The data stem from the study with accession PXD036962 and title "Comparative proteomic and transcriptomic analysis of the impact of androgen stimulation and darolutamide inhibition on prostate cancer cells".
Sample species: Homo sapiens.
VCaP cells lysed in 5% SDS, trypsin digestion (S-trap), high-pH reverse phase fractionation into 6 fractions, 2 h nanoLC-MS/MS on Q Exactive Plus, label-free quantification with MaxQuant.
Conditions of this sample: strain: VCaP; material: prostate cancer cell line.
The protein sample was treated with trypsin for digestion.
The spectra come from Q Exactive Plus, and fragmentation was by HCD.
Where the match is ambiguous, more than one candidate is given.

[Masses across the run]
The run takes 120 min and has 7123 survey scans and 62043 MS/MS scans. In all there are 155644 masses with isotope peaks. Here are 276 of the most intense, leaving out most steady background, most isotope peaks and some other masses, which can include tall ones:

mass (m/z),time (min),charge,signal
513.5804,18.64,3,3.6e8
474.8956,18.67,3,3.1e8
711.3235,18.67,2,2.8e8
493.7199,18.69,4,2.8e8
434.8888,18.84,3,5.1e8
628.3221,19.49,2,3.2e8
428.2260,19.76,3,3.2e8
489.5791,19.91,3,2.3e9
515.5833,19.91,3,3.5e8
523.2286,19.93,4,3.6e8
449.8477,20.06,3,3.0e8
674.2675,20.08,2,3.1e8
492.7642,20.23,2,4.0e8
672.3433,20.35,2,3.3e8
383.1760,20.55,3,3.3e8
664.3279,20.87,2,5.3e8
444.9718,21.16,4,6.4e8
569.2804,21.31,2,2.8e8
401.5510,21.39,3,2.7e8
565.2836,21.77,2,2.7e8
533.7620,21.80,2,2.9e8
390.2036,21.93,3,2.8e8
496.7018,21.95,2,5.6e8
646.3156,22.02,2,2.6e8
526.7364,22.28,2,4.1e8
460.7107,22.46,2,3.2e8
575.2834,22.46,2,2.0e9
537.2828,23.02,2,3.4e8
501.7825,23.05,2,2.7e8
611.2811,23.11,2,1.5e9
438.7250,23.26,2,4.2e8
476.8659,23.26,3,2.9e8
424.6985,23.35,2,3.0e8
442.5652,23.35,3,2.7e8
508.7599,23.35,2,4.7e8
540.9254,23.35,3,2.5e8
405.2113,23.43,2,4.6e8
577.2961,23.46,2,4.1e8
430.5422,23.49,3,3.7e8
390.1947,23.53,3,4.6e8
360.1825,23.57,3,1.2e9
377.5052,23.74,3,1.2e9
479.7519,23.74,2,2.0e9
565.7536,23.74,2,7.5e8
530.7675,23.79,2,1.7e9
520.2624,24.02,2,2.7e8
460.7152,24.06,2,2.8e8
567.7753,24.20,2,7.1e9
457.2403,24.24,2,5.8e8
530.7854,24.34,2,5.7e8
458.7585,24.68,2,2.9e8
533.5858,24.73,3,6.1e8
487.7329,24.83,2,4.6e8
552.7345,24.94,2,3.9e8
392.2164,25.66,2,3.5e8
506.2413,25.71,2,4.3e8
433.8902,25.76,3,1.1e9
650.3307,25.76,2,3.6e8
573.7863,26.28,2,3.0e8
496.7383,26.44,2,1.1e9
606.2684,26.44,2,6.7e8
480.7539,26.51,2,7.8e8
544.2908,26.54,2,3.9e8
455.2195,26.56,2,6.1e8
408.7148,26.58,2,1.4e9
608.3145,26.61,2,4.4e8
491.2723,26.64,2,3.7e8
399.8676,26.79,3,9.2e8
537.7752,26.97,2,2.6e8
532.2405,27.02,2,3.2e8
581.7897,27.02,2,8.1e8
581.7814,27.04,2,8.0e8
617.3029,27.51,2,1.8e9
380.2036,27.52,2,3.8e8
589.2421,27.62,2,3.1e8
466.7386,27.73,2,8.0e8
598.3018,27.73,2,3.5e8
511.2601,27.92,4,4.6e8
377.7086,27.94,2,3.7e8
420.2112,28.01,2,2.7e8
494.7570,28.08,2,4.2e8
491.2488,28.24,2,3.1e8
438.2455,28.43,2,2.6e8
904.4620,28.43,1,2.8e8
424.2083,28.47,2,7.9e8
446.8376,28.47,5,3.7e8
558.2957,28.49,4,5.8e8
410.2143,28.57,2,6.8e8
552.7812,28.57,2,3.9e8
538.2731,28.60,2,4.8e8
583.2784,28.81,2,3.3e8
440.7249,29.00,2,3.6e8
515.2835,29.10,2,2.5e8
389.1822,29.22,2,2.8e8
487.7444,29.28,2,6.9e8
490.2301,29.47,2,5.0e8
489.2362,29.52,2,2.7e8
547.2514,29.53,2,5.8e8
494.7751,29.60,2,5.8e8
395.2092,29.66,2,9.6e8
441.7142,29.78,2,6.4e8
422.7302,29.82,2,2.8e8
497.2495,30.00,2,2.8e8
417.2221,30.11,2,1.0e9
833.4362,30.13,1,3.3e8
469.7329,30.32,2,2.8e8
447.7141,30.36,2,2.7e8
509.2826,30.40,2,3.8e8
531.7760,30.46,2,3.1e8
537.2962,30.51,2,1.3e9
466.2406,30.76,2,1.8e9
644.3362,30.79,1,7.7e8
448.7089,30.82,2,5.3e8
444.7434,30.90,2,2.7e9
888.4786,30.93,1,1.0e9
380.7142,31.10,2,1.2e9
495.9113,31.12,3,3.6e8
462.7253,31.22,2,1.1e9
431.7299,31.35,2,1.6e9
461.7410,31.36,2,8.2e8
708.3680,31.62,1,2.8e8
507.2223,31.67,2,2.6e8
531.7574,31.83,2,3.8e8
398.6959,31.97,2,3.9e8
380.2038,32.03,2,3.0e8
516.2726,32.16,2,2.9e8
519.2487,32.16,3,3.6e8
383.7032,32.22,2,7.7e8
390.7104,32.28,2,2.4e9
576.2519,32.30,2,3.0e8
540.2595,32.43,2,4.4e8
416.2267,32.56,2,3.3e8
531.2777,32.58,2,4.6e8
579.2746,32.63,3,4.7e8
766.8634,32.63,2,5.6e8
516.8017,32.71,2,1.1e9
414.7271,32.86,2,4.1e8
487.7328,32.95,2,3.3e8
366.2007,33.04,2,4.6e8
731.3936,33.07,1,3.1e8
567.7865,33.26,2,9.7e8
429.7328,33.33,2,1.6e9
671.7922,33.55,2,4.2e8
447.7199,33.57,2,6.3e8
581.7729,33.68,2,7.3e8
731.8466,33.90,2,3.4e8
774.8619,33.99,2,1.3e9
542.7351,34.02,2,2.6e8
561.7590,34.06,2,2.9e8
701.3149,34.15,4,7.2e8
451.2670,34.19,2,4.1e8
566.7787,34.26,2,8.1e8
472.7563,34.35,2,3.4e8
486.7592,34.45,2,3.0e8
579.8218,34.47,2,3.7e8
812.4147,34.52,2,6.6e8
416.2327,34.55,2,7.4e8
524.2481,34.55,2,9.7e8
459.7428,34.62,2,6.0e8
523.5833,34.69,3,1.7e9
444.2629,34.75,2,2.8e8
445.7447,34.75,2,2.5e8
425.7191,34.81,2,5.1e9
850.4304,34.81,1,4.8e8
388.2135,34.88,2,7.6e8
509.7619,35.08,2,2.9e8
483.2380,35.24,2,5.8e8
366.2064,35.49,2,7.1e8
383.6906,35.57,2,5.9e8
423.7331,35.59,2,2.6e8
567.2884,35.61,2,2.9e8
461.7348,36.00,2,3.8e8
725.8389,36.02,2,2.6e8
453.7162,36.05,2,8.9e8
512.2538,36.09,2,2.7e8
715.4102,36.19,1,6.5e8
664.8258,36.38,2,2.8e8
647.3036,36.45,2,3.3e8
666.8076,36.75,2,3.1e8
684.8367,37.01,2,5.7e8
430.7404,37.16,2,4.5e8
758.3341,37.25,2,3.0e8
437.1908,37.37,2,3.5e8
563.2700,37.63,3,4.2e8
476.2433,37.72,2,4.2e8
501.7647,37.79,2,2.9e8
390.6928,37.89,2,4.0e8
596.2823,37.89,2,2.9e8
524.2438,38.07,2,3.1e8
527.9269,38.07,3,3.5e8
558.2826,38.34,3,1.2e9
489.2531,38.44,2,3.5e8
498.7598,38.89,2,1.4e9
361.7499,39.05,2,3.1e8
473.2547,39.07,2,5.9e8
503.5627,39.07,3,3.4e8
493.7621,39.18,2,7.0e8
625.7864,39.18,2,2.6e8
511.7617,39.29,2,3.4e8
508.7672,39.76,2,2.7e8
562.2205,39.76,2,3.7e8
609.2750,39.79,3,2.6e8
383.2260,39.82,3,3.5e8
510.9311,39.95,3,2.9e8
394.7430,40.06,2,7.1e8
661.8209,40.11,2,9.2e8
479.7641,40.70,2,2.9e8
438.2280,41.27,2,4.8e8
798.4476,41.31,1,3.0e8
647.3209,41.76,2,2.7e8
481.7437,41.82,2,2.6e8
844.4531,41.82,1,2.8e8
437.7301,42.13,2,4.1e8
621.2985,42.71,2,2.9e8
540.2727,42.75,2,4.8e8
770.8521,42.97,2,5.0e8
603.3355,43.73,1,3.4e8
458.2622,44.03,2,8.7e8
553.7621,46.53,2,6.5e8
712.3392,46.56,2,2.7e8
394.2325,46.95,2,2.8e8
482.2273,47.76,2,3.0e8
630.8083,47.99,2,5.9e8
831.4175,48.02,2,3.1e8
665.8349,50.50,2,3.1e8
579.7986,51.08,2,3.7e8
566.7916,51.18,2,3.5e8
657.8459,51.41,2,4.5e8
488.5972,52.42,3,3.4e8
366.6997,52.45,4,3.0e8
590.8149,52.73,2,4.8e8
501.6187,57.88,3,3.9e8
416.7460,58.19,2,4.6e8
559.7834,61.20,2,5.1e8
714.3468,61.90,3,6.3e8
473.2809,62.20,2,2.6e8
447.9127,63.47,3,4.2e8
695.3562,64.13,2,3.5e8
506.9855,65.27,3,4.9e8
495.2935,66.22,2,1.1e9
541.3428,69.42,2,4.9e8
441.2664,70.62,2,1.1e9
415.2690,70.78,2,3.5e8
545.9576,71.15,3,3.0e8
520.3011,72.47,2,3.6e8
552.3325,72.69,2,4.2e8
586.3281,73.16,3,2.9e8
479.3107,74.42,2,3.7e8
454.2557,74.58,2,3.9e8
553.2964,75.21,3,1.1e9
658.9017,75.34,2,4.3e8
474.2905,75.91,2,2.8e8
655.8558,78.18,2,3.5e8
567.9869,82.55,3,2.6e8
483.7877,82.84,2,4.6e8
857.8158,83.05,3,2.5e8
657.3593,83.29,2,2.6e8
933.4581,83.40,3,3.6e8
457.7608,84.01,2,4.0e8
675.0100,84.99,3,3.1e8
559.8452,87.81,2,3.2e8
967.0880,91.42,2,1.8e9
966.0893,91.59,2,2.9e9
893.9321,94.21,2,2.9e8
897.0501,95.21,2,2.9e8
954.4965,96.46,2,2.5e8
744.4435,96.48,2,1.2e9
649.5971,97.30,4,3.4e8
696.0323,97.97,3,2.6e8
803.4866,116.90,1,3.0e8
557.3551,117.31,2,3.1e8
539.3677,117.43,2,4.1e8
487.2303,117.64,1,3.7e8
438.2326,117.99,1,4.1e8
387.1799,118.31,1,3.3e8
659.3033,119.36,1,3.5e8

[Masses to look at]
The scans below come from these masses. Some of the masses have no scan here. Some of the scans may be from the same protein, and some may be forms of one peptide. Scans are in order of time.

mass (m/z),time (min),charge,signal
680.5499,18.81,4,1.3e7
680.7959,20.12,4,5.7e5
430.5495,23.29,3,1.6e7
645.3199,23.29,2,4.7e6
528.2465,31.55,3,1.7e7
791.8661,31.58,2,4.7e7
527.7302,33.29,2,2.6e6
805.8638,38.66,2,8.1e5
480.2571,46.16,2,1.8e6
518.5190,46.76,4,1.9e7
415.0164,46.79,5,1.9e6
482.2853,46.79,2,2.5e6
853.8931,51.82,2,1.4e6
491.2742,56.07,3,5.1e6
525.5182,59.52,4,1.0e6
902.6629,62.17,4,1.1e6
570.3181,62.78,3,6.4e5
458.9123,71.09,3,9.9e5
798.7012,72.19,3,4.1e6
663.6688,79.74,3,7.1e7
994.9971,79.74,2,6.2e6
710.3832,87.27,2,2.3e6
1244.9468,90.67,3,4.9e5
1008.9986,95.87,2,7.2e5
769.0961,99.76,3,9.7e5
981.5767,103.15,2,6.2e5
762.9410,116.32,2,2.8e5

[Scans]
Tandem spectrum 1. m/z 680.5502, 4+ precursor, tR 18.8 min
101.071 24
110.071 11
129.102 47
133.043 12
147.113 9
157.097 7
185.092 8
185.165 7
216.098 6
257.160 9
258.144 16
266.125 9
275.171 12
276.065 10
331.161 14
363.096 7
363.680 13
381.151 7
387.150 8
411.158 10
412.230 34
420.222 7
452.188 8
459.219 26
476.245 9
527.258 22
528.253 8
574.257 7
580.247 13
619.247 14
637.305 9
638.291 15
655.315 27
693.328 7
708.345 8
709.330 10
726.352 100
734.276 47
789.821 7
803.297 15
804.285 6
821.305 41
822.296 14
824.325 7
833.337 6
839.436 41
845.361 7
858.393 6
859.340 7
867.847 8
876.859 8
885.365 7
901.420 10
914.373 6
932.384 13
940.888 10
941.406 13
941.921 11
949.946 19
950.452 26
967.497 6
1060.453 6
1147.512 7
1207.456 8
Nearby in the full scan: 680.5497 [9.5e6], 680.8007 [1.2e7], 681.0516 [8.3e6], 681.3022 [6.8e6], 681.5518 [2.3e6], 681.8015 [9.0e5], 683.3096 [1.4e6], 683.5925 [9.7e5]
Interpreted peaks:
y1 147.113
y2 275.171
y3 412.230
y4 527.258
y5 655.315
y6 726.352
y6^2+ 363.680
y7 839.436
y7^2+ 420.222
y8 967.497
y16^2+ 901.420
y17^2+ 949.946
b3 331.161
b5 459.219
b6 619.247
b7 734.276
b8 821.305
b8^2+ 411.158
b12 1207.456
b15^2+ 789.821
b16^2+ 833.337
b17^2+ 876.859
b18^2+ 940.888
y1-H2O 129.102
y2-H2O 257.160
y2-NH3 258.144
y5-H2O 637.305
y5-NH3 638.291
y6-H2O 708.345
y6-NH3 709.330
b8-H2O 803.297
b8-NH3 804.285
b16-H2O^2+ 824.325
b17-H2O^2+ 867.847
int SP-CO 157.097
int SP 185.092
int SQ 216.098
int HQ 266.125
int C(cam)D 276.065
int C(cam)DS 363.096
int QDH 381.151
int DSPS 387.150
int AQDH 452.188
immonium Q 101.071
immonium H 110.071
immonium C(cam) 133.043
y17^2+ isotope 950.452
Proposed sequence: KSDGAC(cam)DSPSSDKENSSQIAQDHQK 99%
Source protein: Tyrosine-protein kinase BAZ1B (BAZ1B, Q9UIG0)

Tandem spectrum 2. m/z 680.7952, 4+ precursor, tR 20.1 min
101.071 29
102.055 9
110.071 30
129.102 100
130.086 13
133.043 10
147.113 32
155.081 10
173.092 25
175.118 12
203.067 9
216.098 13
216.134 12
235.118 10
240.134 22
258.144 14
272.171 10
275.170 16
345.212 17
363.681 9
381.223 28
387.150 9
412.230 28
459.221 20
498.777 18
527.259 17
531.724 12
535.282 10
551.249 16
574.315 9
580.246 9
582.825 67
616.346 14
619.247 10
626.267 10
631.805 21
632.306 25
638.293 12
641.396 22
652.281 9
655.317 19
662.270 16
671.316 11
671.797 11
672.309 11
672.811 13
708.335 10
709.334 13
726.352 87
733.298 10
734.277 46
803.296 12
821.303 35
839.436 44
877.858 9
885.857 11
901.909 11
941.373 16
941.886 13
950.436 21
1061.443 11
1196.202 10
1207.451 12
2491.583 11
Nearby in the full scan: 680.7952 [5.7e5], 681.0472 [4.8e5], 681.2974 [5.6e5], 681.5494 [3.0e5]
Compared with scan 1, this peptide measures about 0.98 Da heavier. Shared peaks include that scan's y1, y2, y3, y4, y5, y6, y6^2+ and y7. Shifted by that mass, divided by the ion's charge: scan 1's b18^2+ to 941.373, y16^2+ to 901.909, y17^2+ to 950.436.
Interpreted peaks:
y1 147.113
y2 275.170
y3 412.230
y4 527.259
y5 655.317
y6 726.352
y6^2+ 363.681
y7 839.436
y16^2+ 901.909
y17^2+ 950.436
b2 216.134
b5 459.221
b6 619.247
b7 734.277
b8 821.303
b12 1207.451
b18^2+ 941.373
y1-H2O 129.102
y1-NH3 130.086
y2-NH3 258.144
y5-NH3 638.293
y6-H2O 708.335
b8-H2O 803.296
int SD 203.067
int SQ 216.098
int DSPS 387.150
immonium Q 101.071
immonium E 102.055
immonium H 110.071
immonium C(cam) 133.043
Proposed sequence: KSDGAC(cam)DSPSSDKEN(deam)SSQIAQDHQK 75%; else KSDGAC(cam)DSPSSDKENSSQ(deam)IAQDHQK 10%
Source protein: Tyrosine-protein kinase BAZ1B (BAZ1B, Q9UIG0)

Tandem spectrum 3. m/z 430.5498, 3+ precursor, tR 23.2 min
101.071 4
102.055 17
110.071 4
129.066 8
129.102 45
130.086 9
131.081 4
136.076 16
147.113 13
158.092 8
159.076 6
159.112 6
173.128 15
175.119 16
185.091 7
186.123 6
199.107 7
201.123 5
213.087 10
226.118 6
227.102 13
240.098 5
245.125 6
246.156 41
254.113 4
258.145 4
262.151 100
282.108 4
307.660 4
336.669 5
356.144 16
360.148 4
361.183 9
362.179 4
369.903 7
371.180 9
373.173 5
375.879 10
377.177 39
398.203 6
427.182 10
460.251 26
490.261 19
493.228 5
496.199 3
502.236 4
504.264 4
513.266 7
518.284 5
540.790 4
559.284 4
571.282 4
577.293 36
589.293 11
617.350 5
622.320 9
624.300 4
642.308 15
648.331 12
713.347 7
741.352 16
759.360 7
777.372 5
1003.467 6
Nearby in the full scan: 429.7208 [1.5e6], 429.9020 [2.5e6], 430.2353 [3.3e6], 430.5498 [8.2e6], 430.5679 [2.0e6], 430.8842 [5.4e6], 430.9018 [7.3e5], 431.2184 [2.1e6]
Interpreted peaks:
y1 175.119
y2 262.151
y3 377.177
y4 490.261
y5 577.293
y6 648.331
y7 777.372
y9 1003.467
y9^2+ 502.236
b2 159.076
b5 513.266
b6 642.308
b7 713.347
y1-NH3 158.092
y2-NH3 245.125
y3-NH3 360.148
y5-H2O 559.284
y7-H2O 759.360
y9-H2O^2+ 493.228
b6-H2O 624.300
a2 131.081
int SL-CO 173.128
int GK 186.123
int PE-CO 199.107
int SL 201.123
int PE 227.102
int PEE 356.144
int PEEA 427.182
immonium E 102.055
Proposed sequence: TGKPEEASLDSR 99%
Source protein: Replication termination factor 2 (RTF2, Q9BY42)

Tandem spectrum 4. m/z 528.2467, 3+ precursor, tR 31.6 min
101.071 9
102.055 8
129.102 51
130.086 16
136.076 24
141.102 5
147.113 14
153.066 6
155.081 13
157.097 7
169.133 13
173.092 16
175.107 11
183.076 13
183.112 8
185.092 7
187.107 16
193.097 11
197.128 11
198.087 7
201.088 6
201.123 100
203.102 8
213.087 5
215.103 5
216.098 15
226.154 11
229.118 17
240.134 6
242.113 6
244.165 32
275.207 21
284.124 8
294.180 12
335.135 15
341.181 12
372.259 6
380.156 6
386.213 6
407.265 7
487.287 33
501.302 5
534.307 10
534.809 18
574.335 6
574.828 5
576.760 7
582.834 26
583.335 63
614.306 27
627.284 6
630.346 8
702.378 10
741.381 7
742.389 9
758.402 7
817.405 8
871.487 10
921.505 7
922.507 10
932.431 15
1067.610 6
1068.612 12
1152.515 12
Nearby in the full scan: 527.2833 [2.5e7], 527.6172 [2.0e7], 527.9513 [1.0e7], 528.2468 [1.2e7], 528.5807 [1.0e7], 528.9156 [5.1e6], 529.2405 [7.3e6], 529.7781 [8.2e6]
Interpreted peaks:
y1 147.113
y2 275.207
y4 487.287
y6 702.378
y7 817.405
y8 932.431
y10 1152.515
y10^2+ 576.760
y11^2+ 627.284
b2 229.118
y1-H2O 129.102
y1-NH3 130.086
y3-NH3^2+ 187.107
a2 201.123
int PDK 341.181
immonium Q 101.071
immonium Y 136.076
Proposed sequence: DLTTGYDDSQPDKK 99%
Source protein: Phosphopentomutase (PGM2, Q96G03)

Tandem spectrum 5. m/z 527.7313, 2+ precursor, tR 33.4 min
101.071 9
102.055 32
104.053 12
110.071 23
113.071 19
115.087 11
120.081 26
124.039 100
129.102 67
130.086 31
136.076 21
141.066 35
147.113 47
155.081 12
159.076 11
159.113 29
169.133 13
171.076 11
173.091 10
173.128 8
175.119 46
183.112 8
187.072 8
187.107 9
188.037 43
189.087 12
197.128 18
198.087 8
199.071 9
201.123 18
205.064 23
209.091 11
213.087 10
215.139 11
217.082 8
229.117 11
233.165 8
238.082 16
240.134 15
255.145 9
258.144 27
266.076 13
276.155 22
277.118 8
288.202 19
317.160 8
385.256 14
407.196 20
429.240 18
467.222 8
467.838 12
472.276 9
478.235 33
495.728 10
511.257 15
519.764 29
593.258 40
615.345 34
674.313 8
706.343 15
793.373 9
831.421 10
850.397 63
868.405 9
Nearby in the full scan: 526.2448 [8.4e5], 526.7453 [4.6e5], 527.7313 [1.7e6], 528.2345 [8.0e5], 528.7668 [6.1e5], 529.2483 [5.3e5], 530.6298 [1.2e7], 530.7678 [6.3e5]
Interpreted peaks:
y1 147.113
y2 276.155
y3 407.196
y4 478.235
y5 593.258
y6 706.343
y7 793.373
y8 850.397
b2 205.064
y1-H2O 129.102
y1-NH3 130.086
y2-H2O 258.144
b2-CH4SO 141.066
b3-CH4SO 198.087
p-CH4SO^2+ 495.728
immonium E 102.055
immonium M 104.053
Proposed sequence: GM(ox)GSLDAMEK 99%
Source protein: Inosine-5'-monophosphate dehydrogenase 1 (IMPDH1, P20839)

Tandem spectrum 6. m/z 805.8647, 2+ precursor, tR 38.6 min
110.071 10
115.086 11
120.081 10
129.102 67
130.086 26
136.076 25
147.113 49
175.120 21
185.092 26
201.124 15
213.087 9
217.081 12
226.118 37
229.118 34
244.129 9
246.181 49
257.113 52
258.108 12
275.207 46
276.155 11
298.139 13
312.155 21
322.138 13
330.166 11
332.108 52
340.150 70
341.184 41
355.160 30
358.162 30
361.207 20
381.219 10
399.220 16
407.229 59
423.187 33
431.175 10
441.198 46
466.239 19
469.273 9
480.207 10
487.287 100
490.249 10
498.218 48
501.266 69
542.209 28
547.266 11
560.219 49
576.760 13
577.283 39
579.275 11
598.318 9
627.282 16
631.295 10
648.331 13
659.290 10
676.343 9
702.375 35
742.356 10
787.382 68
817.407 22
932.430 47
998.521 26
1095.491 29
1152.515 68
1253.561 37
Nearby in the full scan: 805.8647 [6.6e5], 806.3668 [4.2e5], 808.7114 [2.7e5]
Relative to scan 4, this peptide measures about 28.00 Da heavier. Shared peaks include scan 4's y2, y4, y6, y7, y8, y10, y10^2+ and y11^2+. Shifted by that mass: that scan's b2 to 257.113.
Interpreted peaks:
y1 147.113
y2 275.207
y4 487.287
y6 702.375
y7 817.407
y8 932.430
y9 1095.491
y10 1152.515
y10^2+ 576.760
y11 1253.561
y11^2+ 627.282
b2 257.113
b3 358.162
y1-H2O 129.102
y1-NH3 130.086
y4-H2O 469.273
y5-NH3 598.318
b3-H2O 340.150
b4-H2O 441.198
b5-H2O 498.218
a2 229.118
a3 330.166
int PD-CO 185.092
int PD 213.087
int QP 226.118
int DK 244.129
int TGY 322.138
int PDK 341.184
int TTGY 423.187
immonium Y 136.076
Proposed sequence: (fo)-DLTTGYDDSQPDKK 85%
Source protein: Phosphopentomutase (PGM2, Q96G03)

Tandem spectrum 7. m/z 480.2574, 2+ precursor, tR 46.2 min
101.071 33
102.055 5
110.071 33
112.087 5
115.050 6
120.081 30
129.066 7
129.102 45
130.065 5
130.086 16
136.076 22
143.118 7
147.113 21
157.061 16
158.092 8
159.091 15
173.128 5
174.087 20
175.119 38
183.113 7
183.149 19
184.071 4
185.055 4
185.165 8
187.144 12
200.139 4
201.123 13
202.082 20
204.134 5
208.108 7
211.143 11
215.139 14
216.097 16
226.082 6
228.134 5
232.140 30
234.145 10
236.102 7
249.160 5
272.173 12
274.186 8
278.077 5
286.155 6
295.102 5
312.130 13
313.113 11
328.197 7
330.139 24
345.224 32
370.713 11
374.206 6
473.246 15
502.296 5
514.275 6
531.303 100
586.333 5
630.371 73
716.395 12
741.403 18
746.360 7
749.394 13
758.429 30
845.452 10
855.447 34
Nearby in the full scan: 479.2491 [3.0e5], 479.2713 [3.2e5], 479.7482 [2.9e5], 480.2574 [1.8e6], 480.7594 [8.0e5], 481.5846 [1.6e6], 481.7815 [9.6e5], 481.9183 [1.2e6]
Interpreted peaks:
y1 175.119
y2 232.140
y3 345.224
y4 531.303
y5 630.371
y6 758.429
b2 202.082
b3 330.139
y1-NH3 158.092
y3-NH3 328.197
y4-NH3 514.275
y6-NH3 741.403
b2-H2O 184.071
b2-NH3 185.055
b3-H2O 312.130
b3-NH3 313.113
a2 174.087
int QV-CO 200.139
int SQ 216.097
int QV 228.134
int VW 286.155
immonium Q 101.071
immonium R-NH3 112.087
immonium W 159.091
Proposed sequence: NSQVWLGR 99%
Source protein: Kallikrein-2 (KLK2, P20151)

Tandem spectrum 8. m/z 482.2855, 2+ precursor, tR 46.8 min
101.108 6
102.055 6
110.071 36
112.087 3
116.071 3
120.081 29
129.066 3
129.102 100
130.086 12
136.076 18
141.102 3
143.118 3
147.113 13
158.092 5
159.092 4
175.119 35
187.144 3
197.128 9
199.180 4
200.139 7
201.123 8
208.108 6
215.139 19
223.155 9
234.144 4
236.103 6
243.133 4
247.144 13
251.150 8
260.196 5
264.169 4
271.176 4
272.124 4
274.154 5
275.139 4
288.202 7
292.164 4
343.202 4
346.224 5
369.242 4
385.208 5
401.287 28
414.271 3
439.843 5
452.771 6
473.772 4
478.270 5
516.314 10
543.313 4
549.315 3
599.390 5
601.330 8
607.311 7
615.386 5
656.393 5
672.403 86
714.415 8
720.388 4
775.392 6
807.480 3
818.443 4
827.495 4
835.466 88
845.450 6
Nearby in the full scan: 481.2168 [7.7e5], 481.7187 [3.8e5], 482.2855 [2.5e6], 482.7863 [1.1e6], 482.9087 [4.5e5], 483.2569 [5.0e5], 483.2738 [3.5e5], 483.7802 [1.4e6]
Interpreted peaks:
y1 175.119
y2 288.202
y3 401.287
y4 516.314
y5 615.386
y6 672.403
y7 835.466
b2 292.164
y1-NH3 158.092
y2-NH3 271.176
y7-NH3 818.443
b2-H2O 274.154
b2-NH3 275.139
a1 101.108
a2 264.169
p-NH3^2+ 473.772
int GVD 272.124
int GVDL 385.208
immonium R-NH3 112.087
immonium Y 136.076
Proposed sequence: KYGVDLIR 99%
Source protein: WD repeat-containing protein 82 (WDR82, Q6UXN9)

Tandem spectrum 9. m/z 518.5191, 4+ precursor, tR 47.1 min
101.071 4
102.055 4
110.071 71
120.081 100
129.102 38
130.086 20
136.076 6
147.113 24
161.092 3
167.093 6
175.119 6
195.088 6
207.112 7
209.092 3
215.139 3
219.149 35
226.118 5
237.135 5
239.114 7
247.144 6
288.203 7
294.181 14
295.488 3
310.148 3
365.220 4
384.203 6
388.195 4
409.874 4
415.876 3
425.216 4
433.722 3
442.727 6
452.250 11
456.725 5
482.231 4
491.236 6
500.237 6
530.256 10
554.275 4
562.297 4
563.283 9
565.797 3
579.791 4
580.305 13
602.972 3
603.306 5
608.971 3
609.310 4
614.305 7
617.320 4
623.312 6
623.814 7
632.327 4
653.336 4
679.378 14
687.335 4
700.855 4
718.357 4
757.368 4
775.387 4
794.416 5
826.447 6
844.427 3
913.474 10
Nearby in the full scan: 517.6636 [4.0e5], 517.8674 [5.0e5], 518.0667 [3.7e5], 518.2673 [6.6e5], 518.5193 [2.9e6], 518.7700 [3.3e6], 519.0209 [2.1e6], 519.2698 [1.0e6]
Interpreted peaks:
y1 147.113
y2 294.181
y3 365.220
y4 452.250
y5 580.305
y6 679.378
y7 826.447
y8 913.474
y10^2+ 554.275
y12^2+ 632.327
y13^2+ 700.855
y16^2+ 844.427
y16^3+ 563.283
y17^3+ 608.971
b2 247.144
b3 384.203
b11^2+ 579.791
b12^2+ 623.312
b12^3+ 415.876
y1-H2O 129.102
y1-NH3 130.086
y5-H2O 562.297
y12-NH3^2+ 623.814
b6-H2O 653.336
b12-H2O^2+ 614.305
a2 219.149
int HG-CO 167.093
int HG 195.088
int VH 237.135
int HT 239.114
int VHTS 425.216
immonium Q 101.071
immonium H 110.071
immonium F 120.081
y17^3+ isotope 609.310
Proposed sequence: FVHTSVHGVGHSFVQSAFK 99%
Source protein: Phosphopentomutase (PGM2, Q96G03)

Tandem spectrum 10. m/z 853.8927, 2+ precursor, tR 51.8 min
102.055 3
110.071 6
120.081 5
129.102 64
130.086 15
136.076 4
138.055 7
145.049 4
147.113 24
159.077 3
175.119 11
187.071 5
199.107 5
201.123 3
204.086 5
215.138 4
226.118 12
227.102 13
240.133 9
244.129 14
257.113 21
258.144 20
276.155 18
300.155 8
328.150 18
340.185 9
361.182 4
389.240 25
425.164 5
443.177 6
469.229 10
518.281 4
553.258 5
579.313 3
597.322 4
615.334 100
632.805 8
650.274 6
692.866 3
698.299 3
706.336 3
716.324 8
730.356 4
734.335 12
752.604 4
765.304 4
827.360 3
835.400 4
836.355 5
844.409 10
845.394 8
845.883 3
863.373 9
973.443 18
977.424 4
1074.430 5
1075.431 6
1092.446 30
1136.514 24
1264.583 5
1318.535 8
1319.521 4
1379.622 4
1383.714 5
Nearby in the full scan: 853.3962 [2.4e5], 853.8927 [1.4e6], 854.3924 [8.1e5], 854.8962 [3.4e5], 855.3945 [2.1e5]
Interpreted peaks:
y1 147.113
y2 276.155
y3 389.240
y4 518.281
y5 615.334
y6 730.356
y7 844.409
y8 973.443
y9 1136.514
y10^2+ 632.805
y11 1379.622
b2 257.113
b3 328.150
b4 443.177
b6 734.335
b7 863.373
b8 977.424
b9 1092.446
b11 1318.535
y1-H2O 129.102
y1-NH3 130.086
y2-H2O 258.144
y5-H2O 597.322
b4-H2O 425.164
b5-H2O 553.258
b9-H2O 1074.430
a3 300.155
a6 706.336
int DA-CO 159.077
int DA 187.071
int PE-CO 199.107
int PE 227.102
int DK 244.129
int PEL 340.185
int PELE 469.229
immonium E 102.055
immonium Y 136.076
Proposed sequence: (fo)-LDADKYENDPELEK 85%
Source protein: Acireductone dioxygenase (ADI1, Q9BV57)

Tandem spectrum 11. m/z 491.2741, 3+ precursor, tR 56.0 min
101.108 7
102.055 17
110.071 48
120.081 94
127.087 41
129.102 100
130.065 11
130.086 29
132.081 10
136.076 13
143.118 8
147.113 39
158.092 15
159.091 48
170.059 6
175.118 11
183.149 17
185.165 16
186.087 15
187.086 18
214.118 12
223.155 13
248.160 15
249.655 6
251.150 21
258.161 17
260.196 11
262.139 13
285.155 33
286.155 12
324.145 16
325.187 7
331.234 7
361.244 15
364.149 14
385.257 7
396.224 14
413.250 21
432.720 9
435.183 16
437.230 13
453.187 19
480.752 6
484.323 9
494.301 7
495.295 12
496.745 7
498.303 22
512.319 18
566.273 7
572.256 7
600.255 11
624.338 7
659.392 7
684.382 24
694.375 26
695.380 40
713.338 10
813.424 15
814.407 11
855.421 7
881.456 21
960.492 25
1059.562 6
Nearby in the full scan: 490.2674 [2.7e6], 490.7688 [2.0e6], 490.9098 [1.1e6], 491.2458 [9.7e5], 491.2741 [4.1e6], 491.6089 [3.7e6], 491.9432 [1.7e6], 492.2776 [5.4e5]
Interpreted peaks:
y1 147.113
y2 248.160
y3 361.244
y4 498.303
y4^2+ 249.655
y5 684.382
y6 813.424
y7 960.492
y7^2+ 480.752
y8 1059.562
b4 413.250
b5 512.319
b6 659.392
y1-H2O 129.102
y1-NH3 130.086
b3-NH3 325.187
b4-NH3 396.224
b5-NH3 495.295
a1 101.108
a4 385.257
a5 484.323
int NA-CO 158.092
int NA 186.087
int VN 214.118
int HI-CO 223.155
int HI 251.150
int VNA 285.155
int WH 324.145
int WHI 437.230
int EWH 453.187
int EWHI 566.273
int FEWH 600.255
immonium E 102.055
immonium H 110.071
immonium F 120.081
immonium W 159.091
Proposed sequence: KVNAVFEWHITK 99%
Source protein: Peroxisomal multifunctional enzyme type 2 (HSD17B4, P51659)

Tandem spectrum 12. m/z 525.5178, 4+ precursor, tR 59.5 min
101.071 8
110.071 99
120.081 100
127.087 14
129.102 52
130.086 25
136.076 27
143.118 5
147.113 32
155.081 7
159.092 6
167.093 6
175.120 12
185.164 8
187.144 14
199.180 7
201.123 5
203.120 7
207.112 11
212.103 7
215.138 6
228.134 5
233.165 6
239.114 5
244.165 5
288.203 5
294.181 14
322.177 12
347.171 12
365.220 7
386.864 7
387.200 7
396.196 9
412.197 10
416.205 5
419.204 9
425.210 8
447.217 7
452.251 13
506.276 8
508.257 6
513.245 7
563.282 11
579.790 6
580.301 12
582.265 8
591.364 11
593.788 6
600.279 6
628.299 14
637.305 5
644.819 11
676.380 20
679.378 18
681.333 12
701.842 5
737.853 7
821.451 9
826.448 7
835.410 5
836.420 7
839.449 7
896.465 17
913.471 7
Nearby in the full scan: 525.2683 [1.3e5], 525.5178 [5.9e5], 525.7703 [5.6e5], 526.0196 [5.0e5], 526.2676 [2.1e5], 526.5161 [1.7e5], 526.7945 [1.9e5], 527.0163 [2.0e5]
Relative to scan 9, the neutral mass is about 27.99 Da heavier. Shared peaks include scan 9's y2, y3, y4, y5, y6, y7, y8 and y16^3+. Shifted by that mass, divided by the ion's charge: that scan's b3 to 412.197, b11^2+ to 593.788, b12^2+ to 637.305, b12^3+ to 425.210.
Interpreted peaks:
y1 147.113
y2 294.181
y3 365.220
y4 452.251
y5 580.301
y6 679.378
y7 826.448
y8 913.471
y16^3+ 563.282
b3 412.197
b4 513.245
b5 600.279
b7 836.420
b8^2+ 447.217
b11^2+ 593.788
b11^3+ 396.196
b12^2+ 637.305
b12^3+ 425.210
y1-H2O 129.102
y1-NH3 130.086
y8-NH3 896.465
y16-H2O^2+ 835.410
b5-H2O 582.265
b6-H2O 681.333
b12-H2O^2+ 628.299
b13-H2O^2+ 701.842
int VQ 228.134
int HT 239.114
immonium Q 101.071
immonium H 110.071
immonium F 120.081
Proposed sequence: (fo)-FVHTSVHGVGHSFVQSAFK 85%
Source protein: Phosphopentomutase (PGM2, Q96G03)

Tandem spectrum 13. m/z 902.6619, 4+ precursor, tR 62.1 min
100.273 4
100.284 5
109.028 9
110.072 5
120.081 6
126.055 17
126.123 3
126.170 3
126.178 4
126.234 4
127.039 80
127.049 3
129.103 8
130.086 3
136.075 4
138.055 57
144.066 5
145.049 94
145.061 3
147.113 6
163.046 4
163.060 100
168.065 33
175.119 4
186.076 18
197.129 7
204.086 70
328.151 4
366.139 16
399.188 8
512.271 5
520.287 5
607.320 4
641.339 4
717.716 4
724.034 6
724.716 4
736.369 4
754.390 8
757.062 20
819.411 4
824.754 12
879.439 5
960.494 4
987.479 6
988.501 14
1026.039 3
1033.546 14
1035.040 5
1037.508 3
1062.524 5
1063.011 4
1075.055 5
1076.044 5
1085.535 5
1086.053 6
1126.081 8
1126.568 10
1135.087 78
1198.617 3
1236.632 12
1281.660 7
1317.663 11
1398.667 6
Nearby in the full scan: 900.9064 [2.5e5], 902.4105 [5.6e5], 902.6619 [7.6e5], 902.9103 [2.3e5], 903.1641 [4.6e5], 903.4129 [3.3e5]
Interpreted peaks:
y1 147.113
b2 197.129
b5 520.287
b6 607.320
b7 754.390
b9 988.501
b17^2+ 960.494
y1-H2O 129.103
y1-NH3 130.086
oxonium HexNAc fragment 138.055
oxonium HexNAc fragment 144.066
oxonium HexNAc-2H2O 168.065
oxonium HexNAc-H2O 186.076
oxonium HexNAc 204.086
oxonium HexHexNAc 366.139
Y1^3+ 757.062
Y2^3+ 824.754
Y0^2+ 1033.546
Y1^2+ 1135.087
Y2^2+ 1236.632
Y3^2+ 1317.663
immonium H 110.072
immonium F 120.081
immonium Y 136.075
Proposed sequence: VPVSHSFPHPLYN(HexNAc2Hex7)MSLLK via the M+1 peak 90%
Source protein: Kallikrein-2 (KLK2, P20151)

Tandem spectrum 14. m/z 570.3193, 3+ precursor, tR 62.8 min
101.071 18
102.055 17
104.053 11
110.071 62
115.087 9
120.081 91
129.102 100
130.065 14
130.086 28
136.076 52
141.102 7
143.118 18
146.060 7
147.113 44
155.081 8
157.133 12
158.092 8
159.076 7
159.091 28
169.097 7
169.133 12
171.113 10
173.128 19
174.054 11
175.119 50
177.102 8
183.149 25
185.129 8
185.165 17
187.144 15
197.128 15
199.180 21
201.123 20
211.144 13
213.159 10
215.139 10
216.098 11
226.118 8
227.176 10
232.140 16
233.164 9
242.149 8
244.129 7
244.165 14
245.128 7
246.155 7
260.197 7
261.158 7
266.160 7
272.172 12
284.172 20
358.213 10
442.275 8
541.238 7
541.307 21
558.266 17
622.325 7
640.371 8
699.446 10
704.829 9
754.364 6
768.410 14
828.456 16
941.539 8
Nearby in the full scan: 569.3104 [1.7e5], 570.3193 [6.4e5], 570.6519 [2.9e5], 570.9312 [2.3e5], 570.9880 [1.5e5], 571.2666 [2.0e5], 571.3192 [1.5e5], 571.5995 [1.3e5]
Interpreted peaks:
y1 147.113
y2 284.172
y5 541.307
y6 640.371
y8 828.456
y9 941.539
b2 244.129
b4 558.266
b6 768.410
y1-H2O 129.102
y1-NH3 130.086
y2-H2O 266.160
b2-H2O 226.118
b4-NH3 541.238
immonium Q 101.071
immonium H 110.071
immonium W 159.091
Proposed sequence: DKWQPLLSTVTGVHK 99%
Source protein: E3 ubiquitin-protein ligase HERC2 (HERC2, O95714) (or a close relative)

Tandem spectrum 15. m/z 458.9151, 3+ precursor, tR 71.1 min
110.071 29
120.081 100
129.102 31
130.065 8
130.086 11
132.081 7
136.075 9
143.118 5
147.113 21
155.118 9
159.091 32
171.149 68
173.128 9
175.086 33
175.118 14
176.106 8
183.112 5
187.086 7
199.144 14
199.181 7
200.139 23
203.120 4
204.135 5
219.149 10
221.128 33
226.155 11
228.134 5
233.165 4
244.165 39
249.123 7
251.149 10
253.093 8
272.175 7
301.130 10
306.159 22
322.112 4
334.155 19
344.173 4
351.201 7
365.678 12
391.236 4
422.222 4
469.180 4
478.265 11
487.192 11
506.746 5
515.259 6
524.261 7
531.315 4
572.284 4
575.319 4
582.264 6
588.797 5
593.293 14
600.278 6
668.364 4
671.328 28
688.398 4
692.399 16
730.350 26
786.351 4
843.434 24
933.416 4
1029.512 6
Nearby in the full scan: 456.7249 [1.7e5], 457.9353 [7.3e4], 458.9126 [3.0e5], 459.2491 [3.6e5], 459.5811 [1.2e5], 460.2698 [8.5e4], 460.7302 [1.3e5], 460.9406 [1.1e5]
Interpreted peaks:
y1 147.113
y2 244.165
y3 391.236
y4 478.265
y5 593.293
y6 730.350
y6^2+ 365.678
y7 843.434
y7^2+ 422.222
y8 1029.512
y8^2+ 515.259
y9^2+ 588.797
b2 199.144
y1-H2O 129.102
y1-NH3 130.086
y2-H2O 226.155
y8-NH3^2+ 506.746
a2 171.149
int LH 251.149
int HD 253.093
int FW-CO 306.159
int FW 334.155
int HDSF 487.192
immonium H 110.071
immonium F 120.081
immonium W 159.091
Proposed sequence: VVFWLHDSFPK 99%
Source protein: Protein ENL (MLLT1, Q03111)

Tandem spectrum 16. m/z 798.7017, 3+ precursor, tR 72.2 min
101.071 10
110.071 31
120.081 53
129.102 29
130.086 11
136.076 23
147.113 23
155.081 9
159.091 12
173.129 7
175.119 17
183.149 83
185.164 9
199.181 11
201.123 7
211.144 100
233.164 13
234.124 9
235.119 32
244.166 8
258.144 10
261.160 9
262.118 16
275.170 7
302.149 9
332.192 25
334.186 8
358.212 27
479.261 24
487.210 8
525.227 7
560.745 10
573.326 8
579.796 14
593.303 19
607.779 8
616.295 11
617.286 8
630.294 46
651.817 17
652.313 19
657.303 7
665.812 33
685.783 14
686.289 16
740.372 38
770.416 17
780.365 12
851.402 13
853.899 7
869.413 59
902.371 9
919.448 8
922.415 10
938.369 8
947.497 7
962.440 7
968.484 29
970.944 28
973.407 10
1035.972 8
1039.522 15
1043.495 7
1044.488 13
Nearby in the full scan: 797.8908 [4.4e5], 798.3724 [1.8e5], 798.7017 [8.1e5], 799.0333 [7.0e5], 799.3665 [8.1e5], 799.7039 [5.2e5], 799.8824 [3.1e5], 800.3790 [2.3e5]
Interpreted peaks:
y1 147.113
y2 261.160
y3 358.212
y7 851.402
y11^2+ 686.289
y1-H2O 129.102
y1-NH3 130.086
immonium H 110.071
Proposed sequence: NSKSPEEHLEEMMKMM(ox)SPNK via the M+1 peak 20%; else NSKSPEEHLEEMMKM(ox)MSPNK via the M+1 peak 15%
Source protein: Tyrosine-protein kinase BAZ1B (BAZ1B, Q9UIG0), if the peptide is right

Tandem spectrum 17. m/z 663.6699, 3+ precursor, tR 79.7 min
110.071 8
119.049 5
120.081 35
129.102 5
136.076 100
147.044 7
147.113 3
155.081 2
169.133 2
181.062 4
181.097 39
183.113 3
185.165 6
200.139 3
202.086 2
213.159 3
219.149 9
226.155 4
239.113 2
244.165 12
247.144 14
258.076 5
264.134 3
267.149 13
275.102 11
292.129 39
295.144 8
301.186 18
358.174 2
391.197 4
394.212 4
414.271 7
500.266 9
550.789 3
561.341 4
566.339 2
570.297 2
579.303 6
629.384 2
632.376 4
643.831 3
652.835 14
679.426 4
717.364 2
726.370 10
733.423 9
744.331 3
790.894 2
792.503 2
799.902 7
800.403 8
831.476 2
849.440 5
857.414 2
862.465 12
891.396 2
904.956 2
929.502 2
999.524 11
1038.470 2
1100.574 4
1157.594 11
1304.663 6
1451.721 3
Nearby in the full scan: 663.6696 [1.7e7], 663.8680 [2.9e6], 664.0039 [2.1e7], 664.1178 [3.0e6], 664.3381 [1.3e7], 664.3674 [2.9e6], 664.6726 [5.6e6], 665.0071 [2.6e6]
Interpreted peaks:
y1 147.113
y2 244.165
y3 301.186
y4 414.271
y5 561.341
y6 632.376
y7 733.423
y8 862.465
y9 999.524
y9^2+ 500.266
y10 1100.574
y10^2+ 550.789
y11 1157.594
y11^2+ 579.303
y12 1304.663
y12^2+ 652.835
y13 1451.721
y13^2+ 726.370
y14^2+ 799.902
y15^2+ 849.440
b2 292.129
b3 391.197
y1-H2O 129.102
y2-H2O 226.155
y11-H2O^2+ 570.297
y12-H2O^2+ 643.831
y13-H2O^2+ 717.364
y14-H2O^2+ 790.894
y16-NH3^2+ 904.956
b2-NH3 275.102
a2 264.134
int GP 155.081
int VF-CO 219.149
int TH 239.113
int VF 247.144
int FF-CO 267.149
int FF 295.144
int VFF 394.212
immonium H 110.071
immonium F 120.081
immonium Y 136.076
y14^2+ isotope 800.403
Proposed sequence: YQVFFFGTHETAFLGPK 99%
Source protein: Hepatoma-derived growth factor (HDGF, P51858)

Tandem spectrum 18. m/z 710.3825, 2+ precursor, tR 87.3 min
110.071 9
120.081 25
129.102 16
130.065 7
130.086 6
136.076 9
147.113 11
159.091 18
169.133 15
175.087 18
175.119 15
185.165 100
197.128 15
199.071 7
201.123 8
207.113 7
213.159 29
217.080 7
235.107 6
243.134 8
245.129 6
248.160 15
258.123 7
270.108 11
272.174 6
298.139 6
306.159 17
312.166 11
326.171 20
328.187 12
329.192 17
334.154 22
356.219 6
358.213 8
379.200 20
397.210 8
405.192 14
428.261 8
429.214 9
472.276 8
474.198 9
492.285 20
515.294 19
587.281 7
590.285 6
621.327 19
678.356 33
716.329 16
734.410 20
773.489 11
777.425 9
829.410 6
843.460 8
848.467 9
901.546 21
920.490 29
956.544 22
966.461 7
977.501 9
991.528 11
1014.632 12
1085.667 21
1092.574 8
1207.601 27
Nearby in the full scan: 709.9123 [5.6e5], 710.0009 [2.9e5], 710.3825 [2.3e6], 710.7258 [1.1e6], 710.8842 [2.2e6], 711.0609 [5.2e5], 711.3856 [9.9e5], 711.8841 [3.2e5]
Interpreted peaks:
y1 147.113
y2 248.160
y3 379.200
y4 492.285
y5 621.327
y6 734.410
y7 920.490
y8 991.528
y9 1092.574
y10 1207.601
b2 213.159
b3 328.187
y1-H2O 129.102
y1-NH3 130.086
a2 185.165
int LEI 356.219
int WLE 429.214
int DTAW 474.198
immonium W 159.091
Proposed sequence: LVDTAWLEIMTK 99%
Source protein: Tyrosine-protein kinase BAZ1B (BAZ1B, Q9UIG0)
Probably mixed in: DLEKPFLLPVEAVYSVPGR (3+, m/z 710.40): y1 175.119, y3 329.192, y4 428.261, y5 515.294, y6 678.356, y7 777.425, b7 843.460, y8 848.467, b8 956.544, y9 977.501

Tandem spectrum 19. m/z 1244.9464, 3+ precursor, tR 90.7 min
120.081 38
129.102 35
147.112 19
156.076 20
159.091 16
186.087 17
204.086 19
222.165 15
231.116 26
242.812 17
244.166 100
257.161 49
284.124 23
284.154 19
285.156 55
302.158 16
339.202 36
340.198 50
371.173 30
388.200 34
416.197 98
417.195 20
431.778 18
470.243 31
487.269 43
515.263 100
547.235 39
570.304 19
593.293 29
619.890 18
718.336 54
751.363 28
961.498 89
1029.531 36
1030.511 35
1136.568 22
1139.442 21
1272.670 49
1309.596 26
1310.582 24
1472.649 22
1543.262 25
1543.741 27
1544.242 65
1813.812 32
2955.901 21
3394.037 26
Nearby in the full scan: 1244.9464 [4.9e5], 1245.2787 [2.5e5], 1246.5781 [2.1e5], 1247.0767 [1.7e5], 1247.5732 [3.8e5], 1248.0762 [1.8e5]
Interpreted peaks:
y1 147.112
y2 244.166
y5 593.293
y7 751.363
y9 961.498
y29^2+ 1543.262
b3 186.087
b4 285.156
b5 416.197
b6 515.263
y1-H2O 129.102
a4 257.161
a5 388.200
a6 487.269
int VM 231.116
int PEG 284.124
immonium F 120.081
Proposed sequence: AGGVMVMPEGADTVSRPSPDYPMLPTIPLSAFSDPK via the M+2 peak 90%
Source protein: Protein ENL (MLLT1, Q03111)

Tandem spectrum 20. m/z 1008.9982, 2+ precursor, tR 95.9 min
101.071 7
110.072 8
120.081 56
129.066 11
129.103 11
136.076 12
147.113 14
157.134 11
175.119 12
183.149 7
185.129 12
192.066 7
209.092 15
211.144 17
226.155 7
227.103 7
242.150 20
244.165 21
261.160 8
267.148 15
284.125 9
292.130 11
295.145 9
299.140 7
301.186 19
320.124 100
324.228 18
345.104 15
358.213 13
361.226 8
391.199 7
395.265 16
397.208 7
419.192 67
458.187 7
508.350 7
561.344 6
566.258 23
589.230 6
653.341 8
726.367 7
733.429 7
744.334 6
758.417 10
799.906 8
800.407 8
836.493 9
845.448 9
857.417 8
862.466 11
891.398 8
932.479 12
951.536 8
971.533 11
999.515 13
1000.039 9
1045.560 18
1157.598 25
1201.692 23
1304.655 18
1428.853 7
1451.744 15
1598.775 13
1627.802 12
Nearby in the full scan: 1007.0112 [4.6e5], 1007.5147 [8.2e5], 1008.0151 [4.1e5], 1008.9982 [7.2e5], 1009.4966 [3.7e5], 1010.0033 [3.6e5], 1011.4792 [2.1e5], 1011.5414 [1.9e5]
Compared with scan 17, this peptide measures about 27.99 Da heavier. The peaks in common include scan 17's y7, y8, y9, y11, y12, y13, y13^2+ and y14^2+. Shifted by that mass: scan 17's b2 to 320.124, b3 to 419.192.
Interpreted peaks:
y1 147.113
y2 244.165
y3 301.186
y5 561.344
y7 733.429
y8 862.466
y9 999.515
y11 1157.598
y12 1304.655
y13 1451.744
y13^2+ 726.367
y14 1598.775
y14^2+ 799.906
b1 192.066
b2 320.124
b3 419.192
b4 566.258
y1-H2O 129.103
y2-H2O 226.155
y8-NH3 845.448
a2 292.130
a3 391.199
int FL 261.160
int FF-CO 267.148
int FF 295.145
immonium Q 101.071
immonium H 110.072
immonium F 120.081
immonium Y 136.076
y14^2+ isotope 800.407
Proposed sequence: (fo)-YQVFFFGTHETAFLGPK 90%
Source protein: Hepatoma-derived growth factor (HDGF, P51858)

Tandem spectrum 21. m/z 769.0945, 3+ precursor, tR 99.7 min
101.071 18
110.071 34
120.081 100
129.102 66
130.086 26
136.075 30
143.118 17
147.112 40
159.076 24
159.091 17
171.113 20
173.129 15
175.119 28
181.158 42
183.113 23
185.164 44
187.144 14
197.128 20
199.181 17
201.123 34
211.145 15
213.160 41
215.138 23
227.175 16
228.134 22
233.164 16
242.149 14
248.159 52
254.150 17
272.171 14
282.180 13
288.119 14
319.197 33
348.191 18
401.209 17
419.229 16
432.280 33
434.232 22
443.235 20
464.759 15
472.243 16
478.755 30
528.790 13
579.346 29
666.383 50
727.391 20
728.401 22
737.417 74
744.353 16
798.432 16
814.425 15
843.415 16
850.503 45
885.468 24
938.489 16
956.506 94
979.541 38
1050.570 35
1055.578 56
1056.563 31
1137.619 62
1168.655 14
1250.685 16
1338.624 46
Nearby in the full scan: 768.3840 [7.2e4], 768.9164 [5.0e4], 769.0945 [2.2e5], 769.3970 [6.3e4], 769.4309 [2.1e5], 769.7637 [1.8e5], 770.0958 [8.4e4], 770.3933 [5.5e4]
Interpreted peaks:
y1 147.112
y2 248.159
y3 319.197
y4 432.280
y5 579.346
y6 666.383
y7 737.417
y8 850.503
y9 979.541
y10 1050.570
y11 1137.619
y12 1250.685
b2 213.160
b7 727.391
b8 814.425
b9 885.468
b9^2+ 443.235
b10 956.506
b10^2+ 478.755
b11 1055.578
b12 1168.655
b15^2+ 728.401
y1-H2O 129.102
y1-NH3 130.086
b9-H2O^2+ 434.232
b10-H2O 938.489
a2 185.164
int AV-CO 143.118
int SA 159.076
int AV 171.113
int IS-CO 173.129
int IS-H2O 183.113
int IS 201.123
int AAV 242.149
int SAE 288.119
int SFL 348.191
int LASF 419.229
immonium F 120.081
Proposed sequence: VLDKDGVSAAVISAELASFLATK 99%
Source protein: Phosphopentomutase (PGM2, Q96G03)

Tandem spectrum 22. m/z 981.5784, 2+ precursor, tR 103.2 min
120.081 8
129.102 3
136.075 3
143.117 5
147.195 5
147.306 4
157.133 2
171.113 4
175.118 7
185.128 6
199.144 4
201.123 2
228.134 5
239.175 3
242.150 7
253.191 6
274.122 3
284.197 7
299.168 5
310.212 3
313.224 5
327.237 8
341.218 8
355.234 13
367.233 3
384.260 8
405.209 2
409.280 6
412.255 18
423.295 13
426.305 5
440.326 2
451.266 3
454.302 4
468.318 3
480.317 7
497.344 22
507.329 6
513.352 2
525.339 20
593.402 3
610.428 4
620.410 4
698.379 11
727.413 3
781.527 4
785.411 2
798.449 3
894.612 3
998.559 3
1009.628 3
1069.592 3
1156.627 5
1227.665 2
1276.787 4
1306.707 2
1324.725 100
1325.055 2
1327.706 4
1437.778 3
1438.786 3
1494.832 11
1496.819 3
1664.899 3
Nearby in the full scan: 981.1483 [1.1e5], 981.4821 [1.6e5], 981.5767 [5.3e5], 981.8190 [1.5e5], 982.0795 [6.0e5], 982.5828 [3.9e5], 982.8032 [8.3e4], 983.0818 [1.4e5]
Interpreted peaks:
y1 175.118
y3 451.266
y5 727.413
y6 798.449
y8 998.559
y9 1069.592
y10 1156.627
y11 1227.665
y12 1324.725
y14 1494.832
b2 185.128
b4 355.234
b5 468.318
b6 525.339
y12-H2O 1306.707
b6-H2O 507.329
b7-H2O 620.410
a2 157.133
a4 327.237
a5 440.326
a6 497.344
int LG-CO 143.117
int LG 171.113
int TV 201.123
int GLG 228.134
int ALG 242.150
int LGL 284.197
int LGLG 341.218
immonium Y 136.075
Proposed sequence: IALGLGIPASATVAYILYR 98%
Source protein: Tudor and KH domain-containing protein (TDRKH, Q9Y2W6)

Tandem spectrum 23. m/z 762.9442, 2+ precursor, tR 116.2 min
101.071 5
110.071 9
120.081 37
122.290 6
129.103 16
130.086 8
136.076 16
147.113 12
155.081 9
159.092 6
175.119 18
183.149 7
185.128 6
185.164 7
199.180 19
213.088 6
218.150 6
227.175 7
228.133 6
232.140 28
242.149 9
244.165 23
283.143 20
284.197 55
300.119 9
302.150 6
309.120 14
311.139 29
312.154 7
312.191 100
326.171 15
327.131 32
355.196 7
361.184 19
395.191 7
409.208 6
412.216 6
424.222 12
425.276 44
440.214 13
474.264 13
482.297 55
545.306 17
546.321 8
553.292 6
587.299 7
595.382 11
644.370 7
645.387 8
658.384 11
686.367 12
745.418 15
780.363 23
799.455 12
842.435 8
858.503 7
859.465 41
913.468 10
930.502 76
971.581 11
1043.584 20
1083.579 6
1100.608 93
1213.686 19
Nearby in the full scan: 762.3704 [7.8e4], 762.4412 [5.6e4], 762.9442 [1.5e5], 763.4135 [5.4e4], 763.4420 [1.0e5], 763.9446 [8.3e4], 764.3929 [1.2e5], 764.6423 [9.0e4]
Interpreted peaks:
y1 175.119
y2 232.140
y3 361.184
y4 474.264
y5 545.306
y6 658.384
y7 745.418
y8 859.465
y9 930.502
y10 1043.584
y11 1100.608
y12 1213.686
b3 312.191
b4 425.276
b5 482.297
b6 595.382
y8-NH3 842.435
y9-NH3 913.468
y11-NH3 1083.579
a3 284.197
int LA 185.128
int LL-CO 199.180
int LL 227.175
int GLA 242.149
Proposed sequence: (fo)-LGLLGLANSLAIEGR 90%
Source protein: Peroxisomal multifunctional enzyme type 2 (HSD17B4, P51659)

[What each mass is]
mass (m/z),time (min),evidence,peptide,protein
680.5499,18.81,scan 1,KSDGAC(cam)DSPSSDKENSSQIAQDHQK,BAZ1B
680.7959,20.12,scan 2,KSDGAC(cam)DSPSSDKEN(deam)SSQIAQDHQK (site uncertain),BAZ1B
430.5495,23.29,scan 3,TGKPEEASLDSR,RTF2
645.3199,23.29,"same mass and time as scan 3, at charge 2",TGKPEEASLDSR,RTF2
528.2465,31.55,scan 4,DLTTGYDDSQPDKK,PGM2
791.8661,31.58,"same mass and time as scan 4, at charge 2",DLTTGYDDSQPDKK,PGM2
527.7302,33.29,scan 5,GM(ox)GSLDAMEK,IMPDH1
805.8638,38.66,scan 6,(fo)-DLTTGYDDSQPDKK,PGM2
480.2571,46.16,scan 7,NSQVWLGR,KLK2
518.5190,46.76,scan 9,FVHTSVHGVGHSFVQSAFK,PGM2
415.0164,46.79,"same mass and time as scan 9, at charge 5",FVHTSVHGVGHSFVQSAFK,PGM2
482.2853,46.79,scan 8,KYGVDLIR,WDR82
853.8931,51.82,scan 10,(fo)-LDADKYENDPELEK,ADI1
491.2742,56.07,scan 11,KVNAVFEWHITK,HSD17B4
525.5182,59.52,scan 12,(fo)-FVHTSVHGVGHSFVQSAFK,PGM2
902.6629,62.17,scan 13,VPVSHSFPHPLYN(HexNAc2Hex7)MSLLK via the M+1 peak,KLK2
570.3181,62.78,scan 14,DKWQPLLSTVTGVHK,HERC2 (or a close relative)
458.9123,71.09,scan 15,VVFWLHDSFPK,MLLT1
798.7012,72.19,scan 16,NSKSPEEHLEEMMKMM(ox)SPNK via the M+1 peak (only a guess),"BAZ1B, if the peptide is right"
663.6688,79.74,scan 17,YQVFFFGTHETAFLGPK,HDGF
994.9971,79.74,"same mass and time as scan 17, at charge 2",YQVFFFGTHETAFLGPK,HDGF
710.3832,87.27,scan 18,LVDTAWLEIMTK,BAZ1B
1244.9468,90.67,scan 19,AGGVMVMPEGADTVSRPSPDYPMLPTIPLSAFSDPK via the M+2 peak,MLLT1
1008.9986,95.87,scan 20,(fo)-YQVFFFGTHETAFLGPK,HDGF
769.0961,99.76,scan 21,VLDKDGVSAAVISAELASFLATK,PGM2
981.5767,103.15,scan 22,IALGLGIPASATVAYILYR,TDRKH
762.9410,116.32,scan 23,(fo)-LGLLGLANSLAIEGR,HSD17B4

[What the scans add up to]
- Scans 1, 2 and 18: 2 peptides of Tyrosine-protein kinase BAZ1B (BAZ1B, Q9UIG0). These scans cover residues 102-113 and 151-175 of its 1483 residues. Scan 16 may belong here too.
- Scans 4, 6, 9, 12 and 21: 3 peptides of Phosphopentomutase (PGM2, Q96G03). These scans cover residues 250-268, 435-457 and 520-533 of its 612 residues.
- Scans 7 and 13: 2 peptides of Kallikrein-2 (KLK2, P20151). These scans cover residues 70-77 and 90-107 of its 261 residues.
- Scans 11 and 23: 2 peptides of Peroxisomal multifunctional enzyme type 2 (HSD17B4, P51659). These scans cover residues 169-183 and 645-656 of its 736 residues.
- Scans 15 and 19: 2 peptides of Protein ENL (MLLT1, Q03111). These scans cover residues 51-61 and 138-173 of its 559 residues.